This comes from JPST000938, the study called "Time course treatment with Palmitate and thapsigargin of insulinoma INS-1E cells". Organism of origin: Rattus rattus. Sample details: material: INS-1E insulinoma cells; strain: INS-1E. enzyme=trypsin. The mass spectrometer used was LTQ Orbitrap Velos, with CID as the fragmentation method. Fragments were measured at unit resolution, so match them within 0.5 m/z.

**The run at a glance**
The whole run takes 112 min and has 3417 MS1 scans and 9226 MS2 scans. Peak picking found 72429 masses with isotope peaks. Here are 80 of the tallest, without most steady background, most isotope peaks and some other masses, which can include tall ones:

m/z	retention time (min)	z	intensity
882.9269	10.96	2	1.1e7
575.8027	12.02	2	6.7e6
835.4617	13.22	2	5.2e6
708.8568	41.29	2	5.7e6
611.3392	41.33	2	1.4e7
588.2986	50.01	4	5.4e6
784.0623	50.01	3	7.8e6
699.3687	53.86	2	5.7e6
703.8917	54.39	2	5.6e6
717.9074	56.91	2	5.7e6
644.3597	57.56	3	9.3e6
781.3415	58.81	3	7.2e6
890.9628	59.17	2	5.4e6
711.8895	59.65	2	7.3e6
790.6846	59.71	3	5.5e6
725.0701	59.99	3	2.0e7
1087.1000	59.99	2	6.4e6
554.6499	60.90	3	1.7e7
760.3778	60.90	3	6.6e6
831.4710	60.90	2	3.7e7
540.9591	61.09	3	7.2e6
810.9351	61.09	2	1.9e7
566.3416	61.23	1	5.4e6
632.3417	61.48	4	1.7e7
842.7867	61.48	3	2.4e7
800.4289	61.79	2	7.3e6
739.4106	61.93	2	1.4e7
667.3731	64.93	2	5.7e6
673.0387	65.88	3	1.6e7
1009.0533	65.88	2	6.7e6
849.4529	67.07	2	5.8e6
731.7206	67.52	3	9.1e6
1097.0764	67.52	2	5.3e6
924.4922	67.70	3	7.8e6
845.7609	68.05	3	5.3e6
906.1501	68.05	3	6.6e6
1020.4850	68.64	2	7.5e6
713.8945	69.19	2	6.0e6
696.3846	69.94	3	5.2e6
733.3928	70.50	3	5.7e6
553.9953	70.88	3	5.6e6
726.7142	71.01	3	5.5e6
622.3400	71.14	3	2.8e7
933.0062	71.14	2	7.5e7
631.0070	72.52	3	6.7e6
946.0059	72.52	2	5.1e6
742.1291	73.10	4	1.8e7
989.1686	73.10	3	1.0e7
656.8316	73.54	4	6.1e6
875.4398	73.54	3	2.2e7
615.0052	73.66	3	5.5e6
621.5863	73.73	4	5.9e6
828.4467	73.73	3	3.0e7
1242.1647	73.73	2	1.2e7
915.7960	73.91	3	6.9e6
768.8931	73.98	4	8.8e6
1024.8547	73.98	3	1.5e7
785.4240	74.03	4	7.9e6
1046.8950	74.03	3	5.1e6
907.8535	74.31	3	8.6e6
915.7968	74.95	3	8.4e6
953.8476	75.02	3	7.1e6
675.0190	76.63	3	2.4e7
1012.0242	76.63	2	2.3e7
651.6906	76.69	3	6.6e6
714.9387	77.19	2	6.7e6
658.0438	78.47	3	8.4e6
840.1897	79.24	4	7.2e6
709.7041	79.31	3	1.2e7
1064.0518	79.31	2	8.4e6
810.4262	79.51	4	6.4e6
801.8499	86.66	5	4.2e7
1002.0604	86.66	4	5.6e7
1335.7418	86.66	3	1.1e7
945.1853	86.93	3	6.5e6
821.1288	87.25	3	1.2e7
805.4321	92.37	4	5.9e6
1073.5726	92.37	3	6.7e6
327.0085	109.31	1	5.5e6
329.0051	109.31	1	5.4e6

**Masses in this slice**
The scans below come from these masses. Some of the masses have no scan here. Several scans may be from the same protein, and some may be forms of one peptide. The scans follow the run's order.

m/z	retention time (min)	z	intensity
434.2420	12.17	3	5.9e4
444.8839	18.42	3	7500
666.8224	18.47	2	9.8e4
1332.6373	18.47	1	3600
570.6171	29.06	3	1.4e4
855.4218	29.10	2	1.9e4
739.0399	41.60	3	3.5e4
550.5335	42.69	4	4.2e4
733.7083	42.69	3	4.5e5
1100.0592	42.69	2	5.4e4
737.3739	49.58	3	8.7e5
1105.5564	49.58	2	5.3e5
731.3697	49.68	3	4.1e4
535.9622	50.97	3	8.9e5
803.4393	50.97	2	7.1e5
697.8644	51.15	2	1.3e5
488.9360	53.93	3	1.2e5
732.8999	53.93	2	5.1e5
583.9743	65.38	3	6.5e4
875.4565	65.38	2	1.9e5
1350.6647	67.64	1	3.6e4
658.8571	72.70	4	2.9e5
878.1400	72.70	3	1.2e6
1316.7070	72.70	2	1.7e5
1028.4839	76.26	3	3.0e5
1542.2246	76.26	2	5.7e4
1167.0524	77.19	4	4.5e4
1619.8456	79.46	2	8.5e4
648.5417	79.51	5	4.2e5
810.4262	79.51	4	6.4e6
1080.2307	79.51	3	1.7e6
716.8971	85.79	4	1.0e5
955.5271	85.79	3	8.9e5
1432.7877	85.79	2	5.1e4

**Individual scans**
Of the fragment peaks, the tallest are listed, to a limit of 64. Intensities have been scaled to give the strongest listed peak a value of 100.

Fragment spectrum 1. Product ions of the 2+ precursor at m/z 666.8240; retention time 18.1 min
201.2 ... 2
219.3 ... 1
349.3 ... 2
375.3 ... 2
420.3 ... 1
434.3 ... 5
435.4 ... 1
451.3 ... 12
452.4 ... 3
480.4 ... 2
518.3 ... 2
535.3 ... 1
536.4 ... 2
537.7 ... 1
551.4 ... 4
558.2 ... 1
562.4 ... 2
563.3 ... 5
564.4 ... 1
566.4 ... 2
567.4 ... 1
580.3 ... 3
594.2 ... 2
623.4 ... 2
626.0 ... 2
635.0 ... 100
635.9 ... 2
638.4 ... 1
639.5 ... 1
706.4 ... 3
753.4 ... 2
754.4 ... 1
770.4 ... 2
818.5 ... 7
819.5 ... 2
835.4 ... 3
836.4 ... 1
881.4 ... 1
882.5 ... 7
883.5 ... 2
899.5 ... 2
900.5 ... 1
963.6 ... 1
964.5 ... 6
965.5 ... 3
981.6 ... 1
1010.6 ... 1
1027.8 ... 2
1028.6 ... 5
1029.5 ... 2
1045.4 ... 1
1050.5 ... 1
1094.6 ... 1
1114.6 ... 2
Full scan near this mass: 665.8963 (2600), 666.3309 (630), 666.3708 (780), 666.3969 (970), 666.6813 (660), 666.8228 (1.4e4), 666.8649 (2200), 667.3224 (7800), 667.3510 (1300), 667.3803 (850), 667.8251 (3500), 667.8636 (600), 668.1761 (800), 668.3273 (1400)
Interpreted peaks: y3 +YIR 451.3; y4 +D 566.4; y7 +EM[Oxidation]G 899.5; b2 +[iTRAQ8plex]-EE 563.3; b5 +M[Oxidation]GD 882.5; y6-NH3 753.4; y3 iso1 452.4; b2 iso1 564.4; y6-NH3 iso1 754.4; b5 iso1 883.5; y7 iso1 900.5
Candidate peptides:
- [iTRAQ8plex]-EEM[Oxidation]GDYIR: 0.90
Protein: Coiled-coil domain-containing protein 93 (Ccdc93, Q5BJT7, Rattus norvegicus)

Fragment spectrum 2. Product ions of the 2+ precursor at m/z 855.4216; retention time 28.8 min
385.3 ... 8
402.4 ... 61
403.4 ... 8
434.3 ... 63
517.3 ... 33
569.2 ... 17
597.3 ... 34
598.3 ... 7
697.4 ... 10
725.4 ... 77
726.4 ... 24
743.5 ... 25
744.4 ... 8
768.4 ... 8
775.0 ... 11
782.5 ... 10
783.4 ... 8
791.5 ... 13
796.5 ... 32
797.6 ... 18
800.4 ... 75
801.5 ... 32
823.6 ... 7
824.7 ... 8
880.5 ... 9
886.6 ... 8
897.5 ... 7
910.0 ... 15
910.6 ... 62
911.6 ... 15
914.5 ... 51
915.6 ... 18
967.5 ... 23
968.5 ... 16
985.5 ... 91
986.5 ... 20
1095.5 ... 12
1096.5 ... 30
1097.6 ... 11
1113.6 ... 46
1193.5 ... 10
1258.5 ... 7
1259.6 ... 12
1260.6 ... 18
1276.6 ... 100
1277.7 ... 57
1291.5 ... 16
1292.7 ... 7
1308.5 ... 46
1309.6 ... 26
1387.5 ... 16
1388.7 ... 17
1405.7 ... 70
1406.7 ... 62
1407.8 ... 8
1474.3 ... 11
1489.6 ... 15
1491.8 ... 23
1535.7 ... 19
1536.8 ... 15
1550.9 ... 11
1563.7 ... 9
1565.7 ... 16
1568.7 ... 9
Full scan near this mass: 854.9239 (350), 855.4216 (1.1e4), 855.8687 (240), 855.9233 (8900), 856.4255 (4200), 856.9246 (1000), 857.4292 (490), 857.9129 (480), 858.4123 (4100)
Interpreted peaks: y3 +LNR 402.4; y4 +D 517.3; y6 +PE 743.5; y7 +G 800.4; y8 +N 914.5; y9 +A 985.5; y10 +Q 1113.6; y11 +Y 1276.6; b1 +[iTRAQ8plex]-E 434.3; b2 +Y 597.3; b3 +Q 725.4; b4 +A 796.5; b5 +N 910.6; b6 +G 967.5; b8 +PE 1193.5; b9 +D 1308.5; b11 +LN 1535.7; y3-NH3 385.3; y7-H2O 782.5; y8-NH3 897.5; y10-H2O 1095.5; y10-NH3 1096.5; y11-H2O 1258.5; y11-NH3 1259.6; b9-NH3 1291.5; a2 569.2; a3 697.4; a4 768.4; y3 iso1 403.4; b2 iso1 598.3; y6 iso1 744.4; b4 iso1 797.6; y7 iso1 801.5; b5 iso1 911.6; y8 iso1 915.6; y9 iso1 986.5; y10-NH3 iso1 1097.6; y11 iso1 1277.7; b9-NH3 iso1 1292.7; b9 iso1 1309.6; b11 iso1 1536.8
Candidate peptides:
- [iTRAQ8plex]-EYQANGPEDLNR: 0.99
Protein: Destrin (Dstn, Q7M0E3, Rattus norvegicus)

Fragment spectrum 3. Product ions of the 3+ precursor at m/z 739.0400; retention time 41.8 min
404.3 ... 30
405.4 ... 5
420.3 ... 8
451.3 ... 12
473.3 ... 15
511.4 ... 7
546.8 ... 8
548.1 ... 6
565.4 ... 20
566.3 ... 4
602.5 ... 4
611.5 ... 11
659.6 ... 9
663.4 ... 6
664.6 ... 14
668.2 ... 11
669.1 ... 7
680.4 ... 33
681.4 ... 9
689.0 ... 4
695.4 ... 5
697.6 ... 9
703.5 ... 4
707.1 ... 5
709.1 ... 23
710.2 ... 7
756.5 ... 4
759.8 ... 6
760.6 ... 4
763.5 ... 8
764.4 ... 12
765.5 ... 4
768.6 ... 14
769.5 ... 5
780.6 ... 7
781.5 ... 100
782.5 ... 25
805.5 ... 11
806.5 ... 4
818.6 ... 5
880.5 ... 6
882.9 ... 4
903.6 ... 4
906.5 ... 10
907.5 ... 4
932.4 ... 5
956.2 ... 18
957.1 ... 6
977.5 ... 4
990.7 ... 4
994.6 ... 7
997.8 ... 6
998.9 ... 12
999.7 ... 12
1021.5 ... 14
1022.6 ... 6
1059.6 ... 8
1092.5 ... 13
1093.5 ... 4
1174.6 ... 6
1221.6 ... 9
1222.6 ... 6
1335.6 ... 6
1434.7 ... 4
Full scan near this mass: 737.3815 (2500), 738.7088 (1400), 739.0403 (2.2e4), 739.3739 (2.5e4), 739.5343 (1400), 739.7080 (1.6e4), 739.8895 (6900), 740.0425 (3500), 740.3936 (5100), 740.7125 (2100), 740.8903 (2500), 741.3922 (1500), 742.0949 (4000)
Interpreted peaks: y1 +K[iTRAQ8plex] 451.3; y2 +N 565.4; y3 +D 680.4; y4 +T 781.5; y5 +V 880.5; y6 +N 994.6; b1 +[iTRAQ8plex]-V 404.3; b4 +C[Carbamidomethyl]P[Oxidation]Q 805.5; b5 +T 906.5; b6 +D 1021.5; b7 +A 1092.5; b7^2+ 546.8; b8 +E 1221.6; b8^2+ 611.5; b9 +N 1335.6; b9^2+ 668.2; b10 +V 1434.7; b11^2+ +T 768.6; b13^2+ +DN 882.9; y3-NH3 663.4; y4-H2O 763.5; y4-NH3 764.4; b9-H2O^2+ 659.6; b10-H2O^2+ 709.1; b1 iso1 405.4; y2 iso1 566.3; y3 iso1 681.4; y4-NH3 iso1 765.5; y4 iso1 782.5; b4 iso1 806.5; b5 iso1 907.5; b6 iso1 1022.6; b7 iso1 1093.5; b8 iso1 1222.6
Candidate peptides:
- [iTRAQ8plex]-VC[Carbamidomethyl]P[Oxidation]QTDAENVTDNK[iTRAQ8plex]: 0.70
Protein: Kinesin-like protein KIF21A (Kif21a, D3ZCG2, Rattus norvegicus), if the peptide is right

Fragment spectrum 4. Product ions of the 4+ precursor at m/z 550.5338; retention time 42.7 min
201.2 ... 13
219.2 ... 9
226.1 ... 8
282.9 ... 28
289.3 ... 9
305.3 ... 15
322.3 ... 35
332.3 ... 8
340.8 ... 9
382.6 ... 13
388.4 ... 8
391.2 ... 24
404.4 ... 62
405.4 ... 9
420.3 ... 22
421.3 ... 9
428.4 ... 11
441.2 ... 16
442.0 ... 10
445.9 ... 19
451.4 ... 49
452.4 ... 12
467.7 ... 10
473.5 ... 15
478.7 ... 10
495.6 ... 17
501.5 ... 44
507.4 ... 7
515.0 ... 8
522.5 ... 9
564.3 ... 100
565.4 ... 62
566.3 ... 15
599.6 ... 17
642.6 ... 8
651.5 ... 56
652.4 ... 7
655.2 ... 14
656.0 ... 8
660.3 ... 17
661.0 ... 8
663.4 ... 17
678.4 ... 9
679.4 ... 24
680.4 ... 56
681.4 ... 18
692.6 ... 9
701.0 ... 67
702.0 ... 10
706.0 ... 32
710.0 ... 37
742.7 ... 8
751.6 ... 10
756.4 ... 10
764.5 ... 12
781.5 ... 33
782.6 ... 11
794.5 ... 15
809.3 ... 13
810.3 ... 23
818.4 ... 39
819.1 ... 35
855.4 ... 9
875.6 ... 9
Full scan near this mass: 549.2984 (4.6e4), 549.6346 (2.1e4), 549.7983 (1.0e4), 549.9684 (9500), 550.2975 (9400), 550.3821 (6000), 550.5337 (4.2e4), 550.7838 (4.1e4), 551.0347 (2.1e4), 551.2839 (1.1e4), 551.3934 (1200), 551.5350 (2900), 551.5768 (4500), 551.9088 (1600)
Interpreted peaks: y1 +K[iTRAQ8plex] 451.4; y1^2+ 226.1; y2 +N 565.4; y3 +D 680.4; y3^2+ 340.8; y4 +T 781.5; y4^2+ 391.2; y10^2+ 706.0; b1 +[iTRAQ8plex]-V 404.4; b2 +C[Carbamidomethyl] 564.3; b9^2+ 660.3; b10^2+ +V 710.0; y3-NH3 663.4; y4-NH3 764.5; b9-H2O^2+ 651.5; b10-H2O^2+ 701.0; b11-H2O^2+ 751.6; b1 iso1 405.4; y1 iso1 452.4; y2 iso1 566.3; y3 iso1 681.4; y4 iso1 782.6
Candidate peptides:
- [iTRAQ8plex]-VC[Carbamidomethyl]PQTDAENVTDNK[iTRAQ8plex]: 0.99
Protein: Kinesin-like protein KIF21A (Kif21a, D3ZCG2, Rattus norvegicus)

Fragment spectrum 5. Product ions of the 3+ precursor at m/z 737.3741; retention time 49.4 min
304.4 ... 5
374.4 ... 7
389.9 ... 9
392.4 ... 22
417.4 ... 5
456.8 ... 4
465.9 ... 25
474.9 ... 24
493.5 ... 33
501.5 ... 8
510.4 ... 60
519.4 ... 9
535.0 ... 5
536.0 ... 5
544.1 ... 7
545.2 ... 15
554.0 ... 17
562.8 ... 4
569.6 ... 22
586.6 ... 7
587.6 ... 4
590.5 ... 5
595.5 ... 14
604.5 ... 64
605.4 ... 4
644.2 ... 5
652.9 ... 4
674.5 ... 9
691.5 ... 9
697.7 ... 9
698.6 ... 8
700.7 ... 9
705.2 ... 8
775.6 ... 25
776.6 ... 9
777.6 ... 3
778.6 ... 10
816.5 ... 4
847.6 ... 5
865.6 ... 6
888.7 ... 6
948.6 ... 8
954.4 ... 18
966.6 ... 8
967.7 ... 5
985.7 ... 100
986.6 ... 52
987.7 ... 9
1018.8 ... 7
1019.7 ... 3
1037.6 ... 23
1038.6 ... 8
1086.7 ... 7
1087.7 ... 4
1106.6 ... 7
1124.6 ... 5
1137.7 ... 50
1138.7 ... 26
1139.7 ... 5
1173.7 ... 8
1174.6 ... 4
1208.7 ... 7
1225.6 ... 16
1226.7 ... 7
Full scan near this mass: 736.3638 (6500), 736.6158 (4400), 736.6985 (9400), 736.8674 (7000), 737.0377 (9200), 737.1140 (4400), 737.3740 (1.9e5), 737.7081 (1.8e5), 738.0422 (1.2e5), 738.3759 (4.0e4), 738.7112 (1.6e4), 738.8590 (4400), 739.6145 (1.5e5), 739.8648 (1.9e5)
Interpreted peaks: y2 +ER 304.4; y3 +I 417.4; y5 +EQ 674.5; y6 +T 775.6; y8 +PI 985.7; y8^2+ 493.5; y9 +T 1086.7; y9^2+ 544.1; y10 +S 1173.7; b1 +[iTRAQ8plex]-S 392.4; b4 +PSD 691.5; b5 +S 778.6; b5^2+ 389.9; b6 +S 865.6; b7 +T 966.6; b8 +A 1037.6; b8^2+ 519.4; b9 +S 1124.6; b10 +T 1225.6; b16^2+ 954.4; b17^2+ +E 1018.8; y9-H2O^2+ 535.0; b6-H2O 847.6; b7-H2O 948.6; b9-H2O 1106.6; b9-H2O^2+ 554.0; b10-H2O^2+ 604.5; y6 iso1 776.6; y8 iso1 986.6; b8 iso1 1038.6; y9 iso1 1087.7; y10 iso1 1174.6; b10 iso1 1226.7
Candidate peptides:
- [iTRAQ8plex]-SPSDSSTASTPITEQIER: 0.99
Protein: Drebrin (Dbn1, Q07266, Rattus norvegicus)

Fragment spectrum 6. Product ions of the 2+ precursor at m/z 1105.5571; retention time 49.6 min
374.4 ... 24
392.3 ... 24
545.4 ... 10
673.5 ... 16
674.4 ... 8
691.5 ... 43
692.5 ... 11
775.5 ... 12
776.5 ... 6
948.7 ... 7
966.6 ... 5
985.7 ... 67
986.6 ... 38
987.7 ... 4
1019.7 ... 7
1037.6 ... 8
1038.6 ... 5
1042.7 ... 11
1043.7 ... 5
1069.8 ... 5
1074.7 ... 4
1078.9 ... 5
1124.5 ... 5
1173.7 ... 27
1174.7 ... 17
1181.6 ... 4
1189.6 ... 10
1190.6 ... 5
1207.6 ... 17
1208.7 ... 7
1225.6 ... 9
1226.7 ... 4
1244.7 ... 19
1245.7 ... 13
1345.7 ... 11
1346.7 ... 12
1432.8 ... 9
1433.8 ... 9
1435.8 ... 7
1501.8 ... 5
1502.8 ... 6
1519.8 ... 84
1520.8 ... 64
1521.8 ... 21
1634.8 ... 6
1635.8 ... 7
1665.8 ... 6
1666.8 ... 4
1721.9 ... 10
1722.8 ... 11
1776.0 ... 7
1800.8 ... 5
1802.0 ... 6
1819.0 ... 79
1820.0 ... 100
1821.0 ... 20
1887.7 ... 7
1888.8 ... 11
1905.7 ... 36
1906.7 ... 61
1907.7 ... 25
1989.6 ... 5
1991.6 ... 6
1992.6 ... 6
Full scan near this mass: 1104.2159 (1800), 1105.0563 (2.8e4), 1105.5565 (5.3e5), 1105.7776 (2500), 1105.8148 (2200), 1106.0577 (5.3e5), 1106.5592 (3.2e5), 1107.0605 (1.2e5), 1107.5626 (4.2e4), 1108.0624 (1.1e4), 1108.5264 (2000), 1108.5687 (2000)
The same neutral mass as scan 5, at another charge and at about the same time. Shared peaks include that scan's b7, b8, b9, b10, y5, y6, y8 and y10.
Interpreted peaks: y4 545.4; y5 +E 674.4; y6 +T 775.5; y8 +PI 985.7; y10 +ST 1173.7; y11 +A 1244.7; y12 +T 1345.7; y13 +S 1432.8; y14 +S 1519.8; y15 +D 1634.8; y16 +S 1721.9; y17 +P 1819.0; b1 +[iTRAQ8plex]-S 392.3; b4 +PSD 691.5; b7 +SST 966.6; b8 +A 1037.6; b9 +S 1124.5; b10 +T 1225.6; b12 +PI 1435.8; b14 +TE 1665.8; y14-H2O 1501.8; y14-NH3 1502.8; b4-H2O 673.5; b7-H2O 948.7; b8-H2O 1019.7; b10-H2O 1207.6; b15-H2O 1776.0; b4 iso1 692.5; y6 iso1 776.5; y8 iso1 986.6; b8 iso1 1038.6; y10 iso1 1174.7; y11 iso1 1245.7; y13 iso1 1433.8; y14 iso1 1520.8; y15 iso1 1635.8; b14 iso1 1666.8; y16 iso1 1722.8; y17 iso1 1820.0
Candidate peptides:
- [iTRAQ8plex]-SPSDSSTASTPITEQIER: 0.99
Protein: Drebrin (Dbn1, Q07266, Rattus norvegicus)

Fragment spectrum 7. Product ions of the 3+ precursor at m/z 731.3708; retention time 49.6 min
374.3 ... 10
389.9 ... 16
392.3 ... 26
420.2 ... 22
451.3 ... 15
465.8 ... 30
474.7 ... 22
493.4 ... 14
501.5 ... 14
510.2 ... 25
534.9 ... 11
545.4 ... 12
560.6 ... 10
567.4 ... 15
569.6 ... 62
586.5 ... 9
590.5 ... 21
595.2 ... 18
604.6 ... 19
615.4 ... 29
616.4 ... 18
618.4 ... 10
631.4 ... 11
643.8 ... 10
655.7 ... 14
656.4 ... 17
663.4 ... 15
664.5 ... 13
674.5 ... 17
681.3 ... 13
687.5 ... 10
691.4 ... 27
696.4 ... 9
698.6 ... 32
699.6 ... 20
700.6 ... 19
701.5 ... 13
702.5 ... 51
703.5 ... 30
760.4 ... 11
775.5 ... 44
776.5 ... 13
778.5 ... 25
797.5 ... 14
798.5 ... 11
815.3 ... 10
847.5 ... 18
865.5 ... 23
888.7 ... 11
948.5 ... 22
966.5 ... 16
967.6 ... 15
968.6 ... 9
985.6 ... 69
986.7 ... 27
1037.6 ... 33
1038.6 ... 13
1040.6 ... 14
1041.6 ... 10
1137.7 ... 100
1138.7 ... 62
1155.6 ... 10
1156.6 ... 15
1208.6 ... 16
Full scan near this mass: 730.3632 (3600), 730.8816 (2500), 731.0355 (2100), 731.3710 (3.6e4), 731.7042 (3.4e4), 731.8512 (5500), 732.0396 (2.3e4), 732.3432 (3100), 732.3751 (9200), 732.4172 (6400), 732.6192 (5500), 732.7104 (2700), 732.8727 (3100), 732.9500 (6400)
Interpreted peaks: nothing assigned
Candidate peptides: unassigned

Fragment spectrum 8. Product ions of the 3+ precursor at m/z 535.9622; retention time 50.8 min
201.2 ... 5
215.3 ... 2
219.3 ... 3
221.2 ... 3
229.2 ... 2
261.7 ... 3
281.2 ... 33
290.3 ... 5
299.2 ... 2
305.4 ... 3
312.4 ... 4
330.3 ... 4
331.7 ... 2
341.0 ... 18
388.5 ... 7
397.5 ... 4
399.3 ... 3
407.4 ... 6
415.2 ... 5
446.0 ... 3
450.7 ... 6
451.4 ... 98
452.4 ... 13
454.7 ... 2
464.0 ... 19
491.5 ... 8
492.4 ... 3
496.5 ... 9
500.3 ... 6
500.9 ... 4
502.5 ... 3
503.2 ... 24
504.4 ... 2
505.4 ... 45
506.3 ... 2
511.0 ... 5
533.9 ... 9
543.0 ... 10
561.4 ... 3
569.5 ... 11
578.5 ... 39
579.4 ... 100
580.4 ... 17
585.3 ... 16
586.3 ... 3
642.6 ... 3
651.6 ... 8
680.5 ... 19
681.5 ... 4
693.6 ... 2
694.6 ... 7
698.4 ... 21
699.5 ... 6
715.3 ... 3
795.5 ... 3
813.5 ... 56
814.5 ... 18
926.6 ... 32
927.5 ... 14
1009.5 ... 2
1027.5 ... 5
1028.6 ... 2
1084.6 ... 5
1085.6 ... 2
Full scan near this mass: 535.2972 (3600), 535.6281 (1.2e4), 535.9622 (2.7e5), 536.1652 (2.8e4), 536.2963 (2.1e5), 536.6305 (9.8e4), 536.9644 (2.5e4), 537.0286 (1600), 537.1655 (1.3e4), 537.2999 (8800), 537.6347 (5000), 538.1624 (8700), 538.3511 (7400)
Interpreted peaks: y1 +K[iTRAQ8plex] 451.4; y2^2+ +A 261.7; y3 +G 579.4; y3^2+ 290.3; y4 +T 680.5; b3 +[Acetyl]-AER 399.3; b5 +GE 585.3; b6 +L 698.4; b7 +D 813.5; b7^2+ 407.4; b8 +L 926.6; b8^2+ 464.0; b9 +T 1027.5; b10 +G 1084.6; b10^2+ 543.0; b11^2+ +A 578.5; y3-H2O 561.4; b7-H2O 795.5; b9-H2O 1009.5; b10-H2O^2+ 533.9; b11-H2O^2+ 569.5; a2 215.3; y4^2+ or b6-H2O^2+ 341.0; b9-H2O^2+ or y2-NH3 505.4; y1 iso1 452.4; y3 iso1 580.4; b5 iso1 586.3; y4 iso1 681.5; b6 iso1 699.5; b7 iso1 814.5; b8 iso1 927.5; b9 iso1 1028.6; b10 iso1 1085.6
Candidate peptides:
- [Acetyl]-AERGELDLTGAK[iTRAQ8plex]: 0.99
Protein: General transcription factor IIF subunit 2 (Gtf2f2, Q01750, Rattus norvegicus)

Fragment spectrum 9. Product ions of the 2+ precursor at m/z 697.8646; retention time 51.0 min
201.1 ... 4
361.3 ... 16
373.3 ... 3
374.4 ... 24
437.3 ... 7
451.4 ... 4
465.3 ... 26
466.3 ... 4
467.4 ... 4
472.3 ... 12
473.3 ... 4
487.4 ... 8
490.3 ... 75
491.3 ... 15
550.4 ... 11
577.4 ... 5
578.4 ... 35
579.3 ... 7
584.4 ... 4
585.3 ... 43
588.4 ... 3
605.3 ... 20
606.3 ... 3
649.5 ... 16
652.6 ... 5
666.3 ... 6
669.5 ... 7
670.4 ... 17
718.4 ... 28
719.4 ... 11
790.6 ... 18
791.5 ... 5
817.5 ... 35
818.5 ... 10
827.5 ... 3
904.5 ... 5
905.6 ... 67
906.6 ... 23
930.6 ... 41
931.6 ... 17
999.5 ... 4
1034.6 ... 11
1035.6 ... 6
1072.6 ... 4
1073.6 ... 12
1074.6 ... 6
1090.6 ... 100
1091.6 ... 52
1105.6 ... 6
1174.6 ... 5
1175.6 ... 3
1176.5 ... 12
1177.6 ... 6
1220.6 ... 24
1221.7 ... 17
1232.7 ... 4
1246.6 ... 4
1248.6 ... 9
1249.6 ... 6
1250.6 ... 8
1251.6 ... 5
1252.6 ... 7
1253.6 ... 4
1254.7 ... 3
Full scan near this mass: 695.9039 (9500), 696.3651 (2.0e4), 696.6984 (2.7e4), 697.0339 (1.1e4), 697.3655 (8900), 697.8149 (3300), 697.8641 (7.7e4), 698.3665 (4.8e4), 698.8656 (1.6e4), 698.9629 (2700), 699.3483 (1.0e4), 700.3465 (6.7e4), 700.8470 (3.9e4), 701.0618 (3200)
Interpreted peaks: y3 +ADR 361.3; y4 +E 490.3; y5 +D 605.3; y6 +I 718.4; y7 +V 817.5; y8 +L 930.6; b1 +[iTRAQ8plex]-C[Carbamidomethyl] 465.3; b2 +L 578.4; b4 +VI 790.6; b5 +D 905.6; b6 +E 1034.6; b7 +A 1105.6; b8 +D 1220.6; y4-H2O 472.3; y5-NH3 588.4; a1 437.3; a2 550.4; a3 649.5; b1 iso1 466.3; y4 iso1 491.3; b2 iso1 579.3; y5 iso1 606.3; y6 iso1 719.4; b4 iso1 791.5; y7 iso1 818.5; b5 iso1 906.6; y8 iso1 931.6; b6 iso1 1035.6; b8 iso1 1221.7
Candidate peptides:
- [iTRAQ8plex]-C[Carbamidomethyl]LVIDEADR: 0.99
Protein: ATP-dependent RNA helicase (Ddx18, Q5XHY0, Rattus norvegicus)

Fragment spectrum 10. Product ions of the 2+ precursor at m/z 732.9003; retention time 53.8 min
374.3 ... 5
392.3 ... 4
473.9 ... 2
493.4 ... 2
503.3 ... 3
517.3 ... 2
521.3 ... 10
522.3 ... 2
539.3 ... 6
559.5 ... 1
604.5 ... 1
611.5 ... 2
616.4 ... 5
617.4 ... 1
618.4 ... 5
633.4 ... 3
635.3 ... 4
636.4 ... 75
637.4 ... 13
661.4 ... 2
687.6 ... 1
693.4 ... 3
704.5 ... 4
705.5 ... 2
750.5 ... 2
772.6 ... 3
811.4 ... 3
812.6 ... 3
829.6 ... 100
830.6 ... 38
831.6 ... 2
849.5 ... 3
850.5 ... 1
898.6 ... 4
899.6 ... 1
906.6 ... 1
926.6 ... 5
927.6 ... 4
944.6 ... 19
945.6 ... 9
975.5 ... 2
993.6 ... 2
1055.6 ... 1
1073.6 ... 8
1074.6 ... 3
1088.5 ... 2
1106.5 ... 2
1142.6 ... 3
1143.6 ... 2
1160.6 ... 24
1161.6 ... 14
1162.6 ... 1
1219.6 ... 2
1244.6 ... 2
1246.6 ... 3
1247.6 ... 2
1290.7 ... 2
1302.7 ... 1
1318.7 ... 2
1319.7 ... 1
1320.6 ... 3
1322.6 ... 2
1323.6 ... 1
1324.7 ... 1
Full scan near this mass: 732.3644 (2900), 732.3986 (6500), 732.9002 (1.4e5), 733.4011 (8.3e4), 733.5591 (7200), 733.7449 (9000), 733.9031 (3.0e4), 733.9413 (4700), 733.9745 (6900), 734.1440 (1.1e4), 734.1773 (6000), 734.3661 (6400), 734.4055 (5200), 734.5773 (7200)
Interpreted peaks: y6 616.4; y8 +GV 772.6; y9 +G 829.6; y10 +N[Deamidated] 944.6; y11 +E 1073.6; b1 +[iTRAQ8plex]-S 392.3; b2 +E 521.3; b3 +N[Deamidated] 636.4; b4 +G 693.4; b6 +GV 849.5; b11 1290.7; y9-H2O 811.4; y10-H2O 926.6; b2-H2O 503.3; b3-H2O 618.4; a2 493.4; b2 iso1 522.3; y6 iso1 617.4; b3 iso1 637.4; y9 iso1 830.6; b6 iso1 850.5; y10 iso1 945.6; y11 iso1 1074.6
Candidate peptides:
- [iTRAQ8plex]-SEN[Deamidated]GGVGSLLAR: 0.99
Protein: SH3-containing GRB2-like protein 3-interacting protein 1 (Sgip1, P0DJJ3, Rattus norvegicus)

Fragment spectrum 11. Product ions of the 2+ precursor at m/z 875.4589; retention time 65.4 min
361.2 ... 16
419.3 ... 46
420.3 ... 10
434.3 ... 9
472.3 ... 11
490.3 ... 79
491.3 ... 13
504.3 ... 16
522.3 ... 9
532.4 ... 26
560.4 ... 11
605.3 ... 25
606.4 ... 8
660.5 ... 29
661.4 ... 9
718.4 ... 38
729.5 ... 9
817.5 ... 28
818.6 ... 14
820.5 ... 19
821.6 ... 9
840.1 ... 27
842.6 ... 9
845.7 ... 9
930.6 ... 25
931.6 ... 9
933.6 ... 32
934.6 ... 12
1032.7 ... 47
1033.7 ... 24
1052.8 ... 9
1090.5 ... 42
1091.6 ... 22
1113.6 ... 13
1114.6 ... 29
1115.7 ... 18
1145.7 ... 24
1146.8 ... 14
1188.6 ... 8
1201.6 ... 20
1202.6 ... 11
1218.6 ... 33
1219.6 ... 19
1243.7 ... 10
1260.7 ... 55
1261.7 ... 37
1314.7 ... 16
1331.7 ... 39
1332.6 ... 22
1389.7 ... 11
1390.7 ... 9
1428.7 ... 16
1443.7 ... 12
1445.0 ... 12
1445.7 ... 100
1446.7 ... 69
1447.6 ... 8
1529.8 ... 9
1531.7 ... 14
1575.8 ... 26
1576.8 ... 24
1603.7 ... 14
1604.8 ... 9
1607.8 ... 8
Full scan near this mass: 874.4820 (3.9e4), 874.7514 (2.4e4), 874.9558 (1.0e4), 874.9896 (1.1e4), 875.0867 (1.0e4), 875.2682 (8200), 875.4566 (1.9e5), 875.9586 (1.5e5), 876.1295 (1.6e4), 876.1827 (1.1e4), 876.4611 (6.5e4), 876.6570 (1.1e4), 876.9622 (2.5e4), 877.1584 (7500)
Against scan 9, this peptide measures about 355.19 Da heavier. Shared peaks include scan 9's y3, y4, y5, y6, y7 and y8. Moved by the same mass: that scan's b1 to 820.5 (b4 here), b2 to 933.6 (b5 here), b4 to 1145.7 (b7 here), b5 to 1260.7 (b8 here), b6 to 1389.7 (b9 here).
Interpreted peaks: y3 +ADR 361.2; y4 +E 490.3; y5 +D 605.3; y6 +I 718.4; y7 +V 817.5; y8 +L 930.6; y9 +C[Carbamidomethyl] 1090.5; y10 +Q 1218.6; y11 +L 1331.7; b1 +[iTRAQ8plex]-N 419.3; b2 +L 532.4; b3 +Q 660.5; b4 +C[Carbamidomethyl] 820.5; b5 +L 933.6; b6 +V 1032.7; b7 +I 1145.7; b8 +D 1260.7; b9 +E 1389.7; b11 +AD 1575.8; y4-H2O 472.3; y10-NH3 1201.6; y11-NH3 1314.7; b8-NH3 1243.7; b10-NH3 1443.7; a2 504.3; b1 iso1 420.3; y4 iso1 491.3; y5 iso1 606.4; b3 iso1 661.4; y7 iso1 818.6; b4 iso1 821.6; y8 iso1 931.6; b5 iso1 934.6; b6 iso1 1033.7; y9 iso1 1091.6; b7 iso1 1146.8; y10-NH3 iso1 1202.6; y10 iso1 1219.6; b8 iso1 1261.7; y11 iso1 1332.6; b9 iso1 1390.7; b11 iso1 1576.8
Candidate peptides:
- [iTRAQ8plex]-NLQC[Carbamidomethyl]LVIDEADR: 0.99
Protein: ATP-dependent RNA helicase (Ddx18, Q5XHY0, Rattus norvegicus)

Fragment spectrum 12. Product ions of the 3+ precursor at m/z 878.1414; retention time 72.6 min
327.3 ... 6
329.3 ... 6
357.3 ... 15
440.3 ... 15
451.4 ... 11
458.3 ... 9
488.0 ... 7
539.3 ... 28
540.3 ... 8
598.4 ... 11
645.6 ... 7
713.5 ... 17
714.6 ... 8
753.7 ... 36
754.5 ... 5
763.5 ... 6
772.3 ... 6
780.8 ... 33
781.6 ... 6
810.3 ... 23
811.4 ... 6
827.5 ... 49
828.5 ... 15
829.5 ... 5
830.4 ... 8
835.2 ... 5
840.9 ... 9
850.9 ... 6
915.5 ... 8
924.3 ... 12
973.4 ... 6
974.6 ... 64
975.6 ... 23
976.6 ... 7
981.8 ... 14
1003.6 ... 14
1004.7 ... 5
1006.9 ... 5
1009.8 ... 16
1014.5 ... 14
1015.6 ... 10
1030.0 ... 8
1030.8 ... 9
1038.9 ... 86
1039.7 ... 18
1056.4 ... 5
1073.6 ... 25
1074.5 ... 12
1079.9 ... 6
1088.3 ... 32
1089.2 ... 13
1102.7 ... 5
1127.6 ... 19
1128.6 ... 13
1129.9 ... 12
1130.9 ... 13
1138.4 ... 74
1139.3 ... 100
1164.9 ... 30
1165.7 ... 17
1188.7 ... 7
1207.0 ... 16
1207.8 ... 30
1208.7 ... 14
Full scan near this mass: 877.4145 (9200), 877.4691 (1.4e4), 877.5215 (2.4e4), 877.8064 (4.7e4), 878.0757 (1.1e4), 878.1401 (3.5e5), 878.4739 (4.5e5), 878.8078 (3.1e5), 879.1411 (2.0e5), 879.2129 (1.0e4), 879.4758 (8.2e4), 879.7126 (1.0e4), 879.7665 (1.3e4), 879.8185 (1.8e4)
Interpreted peaks: y1 +K[iTRAQ8plex] 451.4; y2 +M[Oxidation] 598.4; y3 +D 713.5; y4 +N 827.5; y5 +F 974.6; y5^2+ 488.0; y6 +V 1073.6; y7^2+ +K[iTRAQ8plex] 753.7; y8^2+ +I 810.3; y10^2+ +EV 924.3; y11^2+ +D 981.8; y12^2+ +N 1038.9; y13^2+ +V 1088.3; y14^2+ +T 1138.4; b4 357.3; b5 +T 458.3; b9 915.5; b10 +V 1014.5; b11 +I 1127.6; b12^2+ +K[iTRAQ8plex] 780.8; y16-H2O^2+ 1207.8; b5-H2O 440.3; b6-H2O 539.3; a4 329.3; b6-H2O iso1 540.3; y3 iso1 714.6; y4 iso1 828.5; y5 iso1 975.6; b10 iso1 1015.6; y6 iso1 1074.5; b11 iso1 1128.6
Candidate peptides:
- [Acetyl]-ASGVTVNDEVIK[iTRAQ8plex]VFNDM[Oxidation]K[iTRAQ8plex]: 0.99
Protein: a variant or close relative of Destrin (Dstn, Q7M0E3, Rattus norvegicus)

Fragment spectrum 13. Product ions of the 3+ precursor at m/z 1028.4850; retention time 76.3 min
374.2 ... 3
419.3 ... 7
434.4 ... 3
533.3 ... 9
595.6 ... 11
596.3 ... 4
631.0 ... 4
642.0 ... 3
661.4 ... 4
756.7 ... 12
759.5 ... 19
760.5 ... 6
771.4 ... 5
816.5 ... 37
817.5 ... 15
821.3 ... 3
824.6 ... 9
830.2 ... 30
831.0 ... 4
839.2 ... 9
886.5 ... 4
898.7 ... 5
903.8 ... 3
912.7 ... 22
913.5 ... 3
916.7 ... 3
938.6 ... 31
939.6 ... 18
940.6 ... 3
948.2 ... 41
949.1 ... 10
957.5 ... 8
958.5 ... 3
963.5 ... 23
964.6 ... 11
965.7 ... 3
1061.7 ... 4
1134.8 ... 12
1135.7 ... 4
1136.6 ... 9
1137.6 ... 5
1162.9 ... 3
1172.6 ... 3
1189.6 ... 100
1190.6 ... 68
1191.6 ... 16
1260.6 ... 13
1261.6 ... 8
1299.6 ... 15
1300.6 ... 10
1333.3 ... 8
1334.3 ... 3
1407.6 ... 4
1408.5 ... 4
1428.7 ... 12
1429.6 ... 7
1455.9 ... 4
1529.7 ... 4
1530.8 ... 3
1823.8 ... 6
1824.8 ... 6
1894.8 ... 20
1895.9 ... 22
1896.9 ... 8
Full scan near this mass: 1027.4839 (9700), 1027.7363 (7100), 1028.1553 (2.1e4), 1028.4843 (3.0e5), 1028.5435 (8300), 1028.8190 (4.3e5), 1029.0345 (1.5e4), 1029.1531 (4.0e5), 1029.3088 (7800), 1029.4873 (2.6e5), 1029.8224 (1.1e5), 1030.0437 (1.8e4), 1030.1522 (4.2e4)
Interpreted peaks: y3 +PFR 419.3; y6 +PEN 759.5; y7 +G 816.5; y8 +F 963.5; y10 +PE 1189.6; y10^2+ 595.6; y11 +A 1260.6; y11^2+ 631.0; y12 +F 1407.6; b1 +[iTRAQ8plex]-E 434.4; b3 +VQ 661.4; b4 +Y 824.6; b5 +N 938.6; b7 +PT 1136.6; b8 +Y 1299.6; b9 +E 1428.7; b10 +T 1529.7; b11^2+ +M[Oxidation] 839.2; b12 +F 1823.8; b12^2+ 912.7; b13 +A 1894.8; b13^2+ 948.2; b16^2+ +PEF 1134.8; b20^2+ 1333.3; y10-NH3 1172.6; b11-H2O^2+ 830.2; y4 or b2 533.3; y6 iso1 760.5; y7 iso1 817.5; b5 iso1 939.6; y8 iso1 964.6; b7 iso1 1137.6; y10 iso1 1190.6; y11 iso1 1261.6; b8 iso1 1300.6; y12 iso1 1408.5; b9 iso1 1429.6; b10 iso1 1530.8; b12 iso1 1824.8; b13 iso1 1895.9
Candidate peptides:
- [iTRAQ8plex]-EVQYNPTYETM[Oxidation]FAPEFGPENPFR: 0.99
Protein: Pre-mRNA-processing factor 17 (Cdc40, B2RYC1, Rattus norvegicus)

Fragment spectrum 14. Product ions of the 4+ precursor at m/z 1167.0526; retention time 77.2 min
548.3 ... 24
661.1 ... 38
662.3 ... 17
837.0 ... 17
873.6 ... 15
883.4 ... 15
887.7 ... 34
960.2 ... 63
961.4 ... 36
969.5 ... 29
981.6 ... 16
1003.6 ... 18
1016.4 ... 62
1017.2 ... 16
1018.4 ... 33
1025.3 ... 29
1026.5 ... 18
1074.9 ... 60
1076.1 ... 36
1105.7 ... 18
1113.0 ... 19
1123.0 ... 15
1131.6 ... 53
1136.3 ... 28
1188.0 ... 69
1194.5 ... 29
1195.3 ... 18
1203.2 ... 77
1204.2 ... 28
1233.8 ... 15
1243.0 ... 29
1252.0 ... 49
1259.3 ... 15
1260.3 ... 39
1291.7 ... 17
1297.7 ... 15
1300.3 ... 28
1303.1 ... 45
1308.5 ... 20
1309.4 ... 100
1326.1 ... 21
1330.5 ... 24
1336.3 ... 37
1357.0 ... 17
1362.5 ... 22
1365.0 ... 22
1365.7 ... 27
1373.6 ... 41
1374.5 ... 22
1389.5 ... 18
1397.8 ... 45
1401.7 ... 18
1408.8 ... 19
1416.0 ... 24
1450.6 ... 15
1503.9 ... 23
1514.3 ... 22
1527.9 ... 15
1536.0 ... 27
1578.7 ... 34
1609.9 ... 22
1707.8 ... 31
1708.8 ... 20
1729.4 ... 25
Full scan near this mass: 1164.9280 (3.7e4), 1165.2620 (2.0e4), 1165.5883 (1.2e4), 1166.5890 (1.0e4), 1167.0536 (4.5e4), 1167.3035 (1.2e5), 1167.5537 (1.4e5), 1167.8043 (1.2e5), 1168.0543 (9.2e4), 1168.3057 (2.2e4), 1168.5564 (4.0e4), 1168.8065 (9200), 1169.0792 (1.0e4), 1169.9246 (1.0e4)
Interpreted peaks: y5 548.3; y8 +IVL 873.6; y20^2+ 1074.9; y23^2+ +QLL 1252.0; y24^2+ +N 1308.5; y26^2+ +TL 1416.0; b7 1018.4; b12 1578.7; b13 +E 1707.8; b19^2+ 1203.2; b21^2+ +LV 1309.4; b22^2+ +E 1373.6; y6 or b10^2+ 661.1; y22^2+ or y32^3+ 1188.0; b13 iso1 1708.8
Candidate peptides:
- [iTRAQ8plex]-STSM[Oxidation]SGFSNTEEEQTLNQLLVEMDGM[Dioxidation]GTADHVIVLASTNR: 0.30
- [iTRAQ8plex]-STSM[Oxidation]SGFSNTEEEQTLNQLLVEM[Dioxidation]DGMGTADHVIVLASTNR: 0.05
Protein: Mitochondrial inner membrane m-AAA protease component paraplegin (Spg7, Q7TT47, Rattus norvegicus), if the peptide is right

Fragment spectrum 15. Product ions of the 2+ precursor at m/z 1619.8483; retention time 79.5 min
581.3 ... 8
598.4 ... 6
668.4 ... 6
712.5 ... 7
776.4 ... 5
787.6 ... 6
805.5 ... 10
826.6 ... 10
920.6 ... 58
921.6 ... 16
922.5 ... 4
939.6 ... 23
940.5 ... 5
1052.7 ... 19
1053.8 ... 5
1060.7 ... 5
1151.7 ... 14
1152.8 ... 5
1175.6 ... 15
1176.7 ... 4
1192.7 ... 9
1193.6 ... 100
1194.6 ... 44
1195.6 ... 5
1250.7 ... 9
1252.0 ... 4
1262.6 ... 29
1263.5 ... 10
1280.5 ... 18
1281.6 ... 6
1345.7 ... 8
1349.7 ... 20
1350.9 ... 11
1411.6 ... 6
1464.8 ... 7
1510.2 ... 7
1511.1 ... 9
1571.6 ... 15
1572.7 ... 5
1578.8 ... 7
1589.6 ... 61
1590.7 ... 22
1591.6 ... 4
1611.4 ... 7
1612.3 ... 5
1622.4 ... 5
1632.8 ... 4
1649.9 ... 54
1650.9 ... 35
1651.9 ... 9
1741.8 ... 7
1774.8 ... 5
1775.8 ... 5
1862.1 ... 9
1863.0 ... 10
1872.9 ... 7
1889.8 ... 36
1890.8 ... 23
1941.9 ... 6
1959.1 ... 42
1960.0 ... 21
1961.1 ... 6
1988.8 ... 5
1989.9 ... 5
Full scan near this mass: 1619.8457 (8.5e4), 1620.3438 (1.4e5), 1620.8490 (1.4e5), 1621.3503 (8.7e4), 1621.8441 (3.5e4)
Interpreted peaks: y2 +FK[iTRAQ8plex] 598.4; y3 +N 712.5; y4 +N 826.6; y5 +L 939.6; y6 +I 1052.7; y7 +V 1151.7; y8 +V 1250.7; y10 +DV 1464.8; y11 +N 1578.8; y12 +A 1649.9; y14 +PD 1862.1; y15 +P 1959.1; b3 +[iTRAQ8plex]-IYS 668.4; b4 +H 805.5; b5 +D 920.6; b8 +GTD 1193.6; b9 +S 1280.5; b12 +PPD 1589.6; b14 +AN 1774.8; b15 +D 1889.8; b16 +V 1988.8; y15-NH3 1941.9; b4-H2O 787.6; b7-H2O 1060.7; b8-H2O 1175.6; b9-H2O 1262.6; b12-H2O 1571.6; b15-NH3 1872.9; y9 or a10 1349.7; y5 iso1 940.5; y6 iso1 1053.8; y7 iso1 1152.8; b8-H2O iso1 1176.7; b8 iso1 1194.6; b9-H2O iso1 1263.5; b9 iso1 1281.6; b12-H2O iso1 1572.7; b12 iso1 1590.7; y12 iso1 1650.9; b14 iso1 1775.8; y14 iso1 1863.0; b15 iso1 1890.8; y15 iso1 1960.0; b16 iso1 1989.9
Candidate peptides:
- [iTRAQ8plex]-IYSHDGTDSPPDANDVVVILNNFK[iTRAQ8plex]: 0.99
Protein: UDP-glucose:glycoprotein glucosyltransferase 1 (Uggt1, Q9JLA3, Rattus norvegicus)

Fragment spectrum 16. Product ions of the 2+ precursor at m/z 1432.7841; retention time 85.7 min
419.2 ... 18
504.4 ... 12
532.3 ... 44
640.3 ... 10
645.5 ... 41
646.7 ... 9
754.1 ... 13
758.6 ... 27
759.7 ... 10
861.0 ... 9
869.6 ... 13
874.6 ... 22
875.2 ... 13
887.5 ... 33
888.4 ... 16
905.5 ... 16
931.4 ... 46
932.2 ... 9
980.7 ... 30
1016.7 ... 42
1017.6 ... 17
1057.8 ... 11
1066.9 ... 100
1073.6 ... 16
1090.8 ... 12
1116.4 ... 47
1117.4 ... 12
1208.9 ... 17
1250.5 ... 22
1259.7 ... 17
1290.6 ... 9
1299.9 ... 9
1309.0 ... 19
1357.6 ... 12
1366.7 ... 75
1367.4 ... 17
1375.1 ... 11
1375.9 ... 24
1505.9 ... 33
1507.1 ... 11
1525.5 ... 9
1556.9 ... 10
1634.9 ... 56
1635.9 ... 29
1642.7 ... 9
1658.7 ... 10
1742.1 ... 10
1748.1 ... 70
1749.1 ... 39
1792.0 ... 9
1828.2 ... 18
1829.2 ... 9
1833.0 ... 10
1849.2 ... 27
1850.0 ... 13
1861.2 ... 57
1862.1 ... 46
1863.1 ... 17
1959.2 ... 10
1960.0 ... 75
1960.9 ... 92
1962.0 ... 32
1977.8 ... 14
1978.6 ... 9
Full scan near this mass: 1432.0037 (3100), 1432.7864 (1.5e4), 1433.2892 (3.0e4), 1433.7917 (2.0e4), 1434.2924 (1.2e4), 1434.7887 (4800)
Interpreted peaks: y9 905.5; y14 1792.0; b1 +[iTRAQ8plex]-N 419.2; b2 +I 532.3; b3 +I 645.5; b4 +L 758.6; b5 +E 887.5; b6 +E 1016.7; b7 +G 1073.6; b8 +K[iTRAQ8plex] 1505.9; b9 +E 1634.9; b10 +I 1748.1; b10^2+ 874.6; b11 +L 1861.2; b14^2+ +VGD 1066.9; b15^2+ +V 1116.4; b17^2+ +GQ 1208.9; b19^2+ +TV 1309.0; b5-H2O 869.6; a2 504.4; b12^2+ or y16-H2O^2+ 980.7; b4 iso1 759.7; b6 iso1 1017.6; b8 iso1 1507.1; b9 iso1 1635.9; b10 iso1 1749.1; b11 iso1 1862.1
Candidate peptides:
- [iTRAQ8plex]-NIILEEGK[iTRAQ8plex]EILVGDVGQTVDD: 0.99
Protein: Cofilin-1 (Cfl1, P45592, Rattus norvegicus)

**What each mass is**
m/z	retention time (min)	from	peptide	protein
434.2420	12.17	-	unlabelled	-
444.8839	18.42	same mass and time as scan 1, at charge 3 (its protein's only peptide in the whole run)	[iTRAQ8plex]-EEM[Oxidation]GDYIR	Ccdc93 (rests on one peptide)
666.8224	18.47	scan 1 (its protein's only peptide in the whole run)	[iTRAQ8plex]-EEM[Oxidation]GDYIR	Ccdc93 (rests on one peptide)
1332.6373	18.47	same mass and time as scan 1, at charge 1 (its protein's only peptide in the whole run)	[iTRAQ8plex]-EEM[Oxidation]GDYIR	Ccdc93 (rests on one peptide)
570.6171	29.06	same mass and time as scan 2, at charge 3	[iTRAQ8plex]-EYQANGPEDLNR	Dstn
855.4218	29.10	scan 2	[iTRAQ8plex]-EYQANGPEDLNR	Dstn
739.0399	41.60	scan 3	[iTRAQ8plex]-VC[Carbamidomethyl]P[Oxidation]QTDAENVTDNK[iTRAQ8plex] (uncertain)	Kif21a, if the peptide is right
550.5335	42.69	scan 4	[iTRAQ8plex]-VC[Carbamidomethyl]PQTDAENVTDNK[iTRAQ8plex]	Kif21a
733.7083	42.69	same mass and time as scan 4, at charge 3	[iTRAQ8plex]-VC[Carbamidomethyl]PQTDAENVTDNK[iTRAQ8plex]	Kif21a
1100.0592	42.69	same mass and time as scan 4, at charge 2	[iTRAQ8plex]-VC[Carbamidomethyl]PQTDAENVTDNK[iTRAQ8plex]	Kif21a
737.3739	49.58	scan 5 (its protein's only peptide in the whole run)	[iTRAQ8plex]-SPSDSSTASTPITEQIER	Dbn1 (rests on one peptide)
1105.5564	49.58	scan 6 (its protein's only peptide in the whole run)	[iTRAQ8plex]-SPSDSSTASTPITEQIER	Dbn1 (rests on one peptide)
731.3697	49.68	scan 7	unlabelled	-
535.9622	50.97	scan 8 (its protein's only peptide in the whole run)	[Acetyl]-AERGELDLTGAK[iTRAQ8plex]	Gtf2f2 (rests on one peptide)
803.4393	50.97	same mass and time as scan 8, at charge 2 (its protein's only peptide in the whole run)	[Acetyl]-AERGELDLTGAK[iTRAQ8plex]	Gtf2f2 (rests on one peptide)
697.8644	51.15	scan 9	[iTRAQ8plex]-C[Carbamidomethyl]LVIDEADR	Ddx18
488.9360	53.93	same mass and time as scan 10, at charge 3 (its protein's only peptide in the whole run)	[iTRAQ8plex]-SEN[Deamidated]GGVGSLLAR	Sgip1 (rests on one peptide)
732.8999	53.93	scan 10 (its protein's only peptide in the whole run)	[iTRAQ8plex]-SEN[Deamidated]GGVGSLLAR	Sgip1 (rests on one peptide)
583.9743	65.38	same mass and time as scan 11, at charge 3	[iTRAQ8plex]-NLQC[Carbamidomethyl]LVIDEADR	Ddx18
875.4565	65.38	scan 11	[iTRAQ8plex]-NLQC[Carbamidomethyl]LVIDEADR	Ddx18
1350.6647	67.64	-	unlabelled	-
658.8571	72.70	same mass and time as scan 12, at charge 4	[Acetyl]-ASGVTVNDEVIK[iTRAQ8plex]VFNDM[Oxidation]K[iTRAQ8plex]	a variant or close relative of Dstn
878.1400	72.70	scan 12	[Acetyl]-ASGVTVNDEVIK[iTRAQ8plex]VFNDM[Oxidation]K[iTRAQ8plex]	a variant or close relative of Dstn
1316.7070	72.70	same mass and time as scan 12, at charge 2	[Acetyl]-ASGVTVNDEVIK[iTRAQ8plex]VFNDM[Oxidation]K[iTRAQ8plex]	a variant or close relative of Dstn
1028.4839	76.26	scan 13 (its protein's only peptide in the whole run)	[iTRAQ8plex]-EVQYNPTYETM[Oxidation]FAPEFGPENPFR	Cdc40 (rests on one peptide)
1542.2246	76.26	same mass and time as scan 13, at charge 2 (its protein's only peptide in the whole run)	[iTRAQ8plex]-EVQYNPTYETM[Oxidation]FAPEFGPENPFR	Cdc40 (rests on one peptide)
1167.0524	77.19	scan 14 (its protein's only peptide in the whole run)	[iTRAQ8plex]-STSM[Oxidation]SGFSNTEEEQTLNQLLVEMDGM[Dioxidation]GTADHVIVLASTNR (only a guess)	Spg7, if the peptide is right (rests on one peptide)
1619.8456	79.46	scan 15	[iTRAQ8plex]-IYSHDGTDSPPDANDVVVILNNFK[iTRAQ8plex]	Uggt1
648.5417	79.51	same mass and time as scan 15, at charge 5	[iTRAQ8plex]-IYSHDGTDSPPDANDVVVILNNFK[iTRAQ8plex]	Uggt1
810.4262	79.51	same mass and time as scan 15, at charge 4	[iTRAQ8plex]-IYSHDGTDSPPDANDVVVILNNFK[iTRAQ8plex]	Uggt1
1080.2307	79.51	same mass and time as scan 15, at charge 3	[iTRAQ8plex]-IYSHDGTDSPPDANDVVVILNNFK[iTRAQ8plex]	Uggt1
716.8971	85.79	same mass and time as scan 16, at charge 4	[iTRAQ8plex]-NIILEEGK[iTRAQ8plex]EILVGDVGQTVDD	Cfl1
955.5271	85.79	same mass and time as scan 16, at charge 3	[iTRAQ8plex]-NIILEEGK[iTRAQ8plex]EILVGDVGQTVDD	Cfl1
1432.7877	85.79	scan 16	[iTRAQ8plex]-NIILEEGK[iTRAQ8plex]EILVGDVGQTVDD	Cfl1

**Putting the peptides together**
- Scans 2 and 12: 2 peptides of Destrin (Dstn, Q7M0E3, Rattus norvegicus) or of its close relatives.
- Scans 9 and 11: 2 peptides of ATP-dependent RNA helicase (Ddx18, Q5XHY0, Rattus norvegicus). These scans cover residues 330-341 of its 674 residues.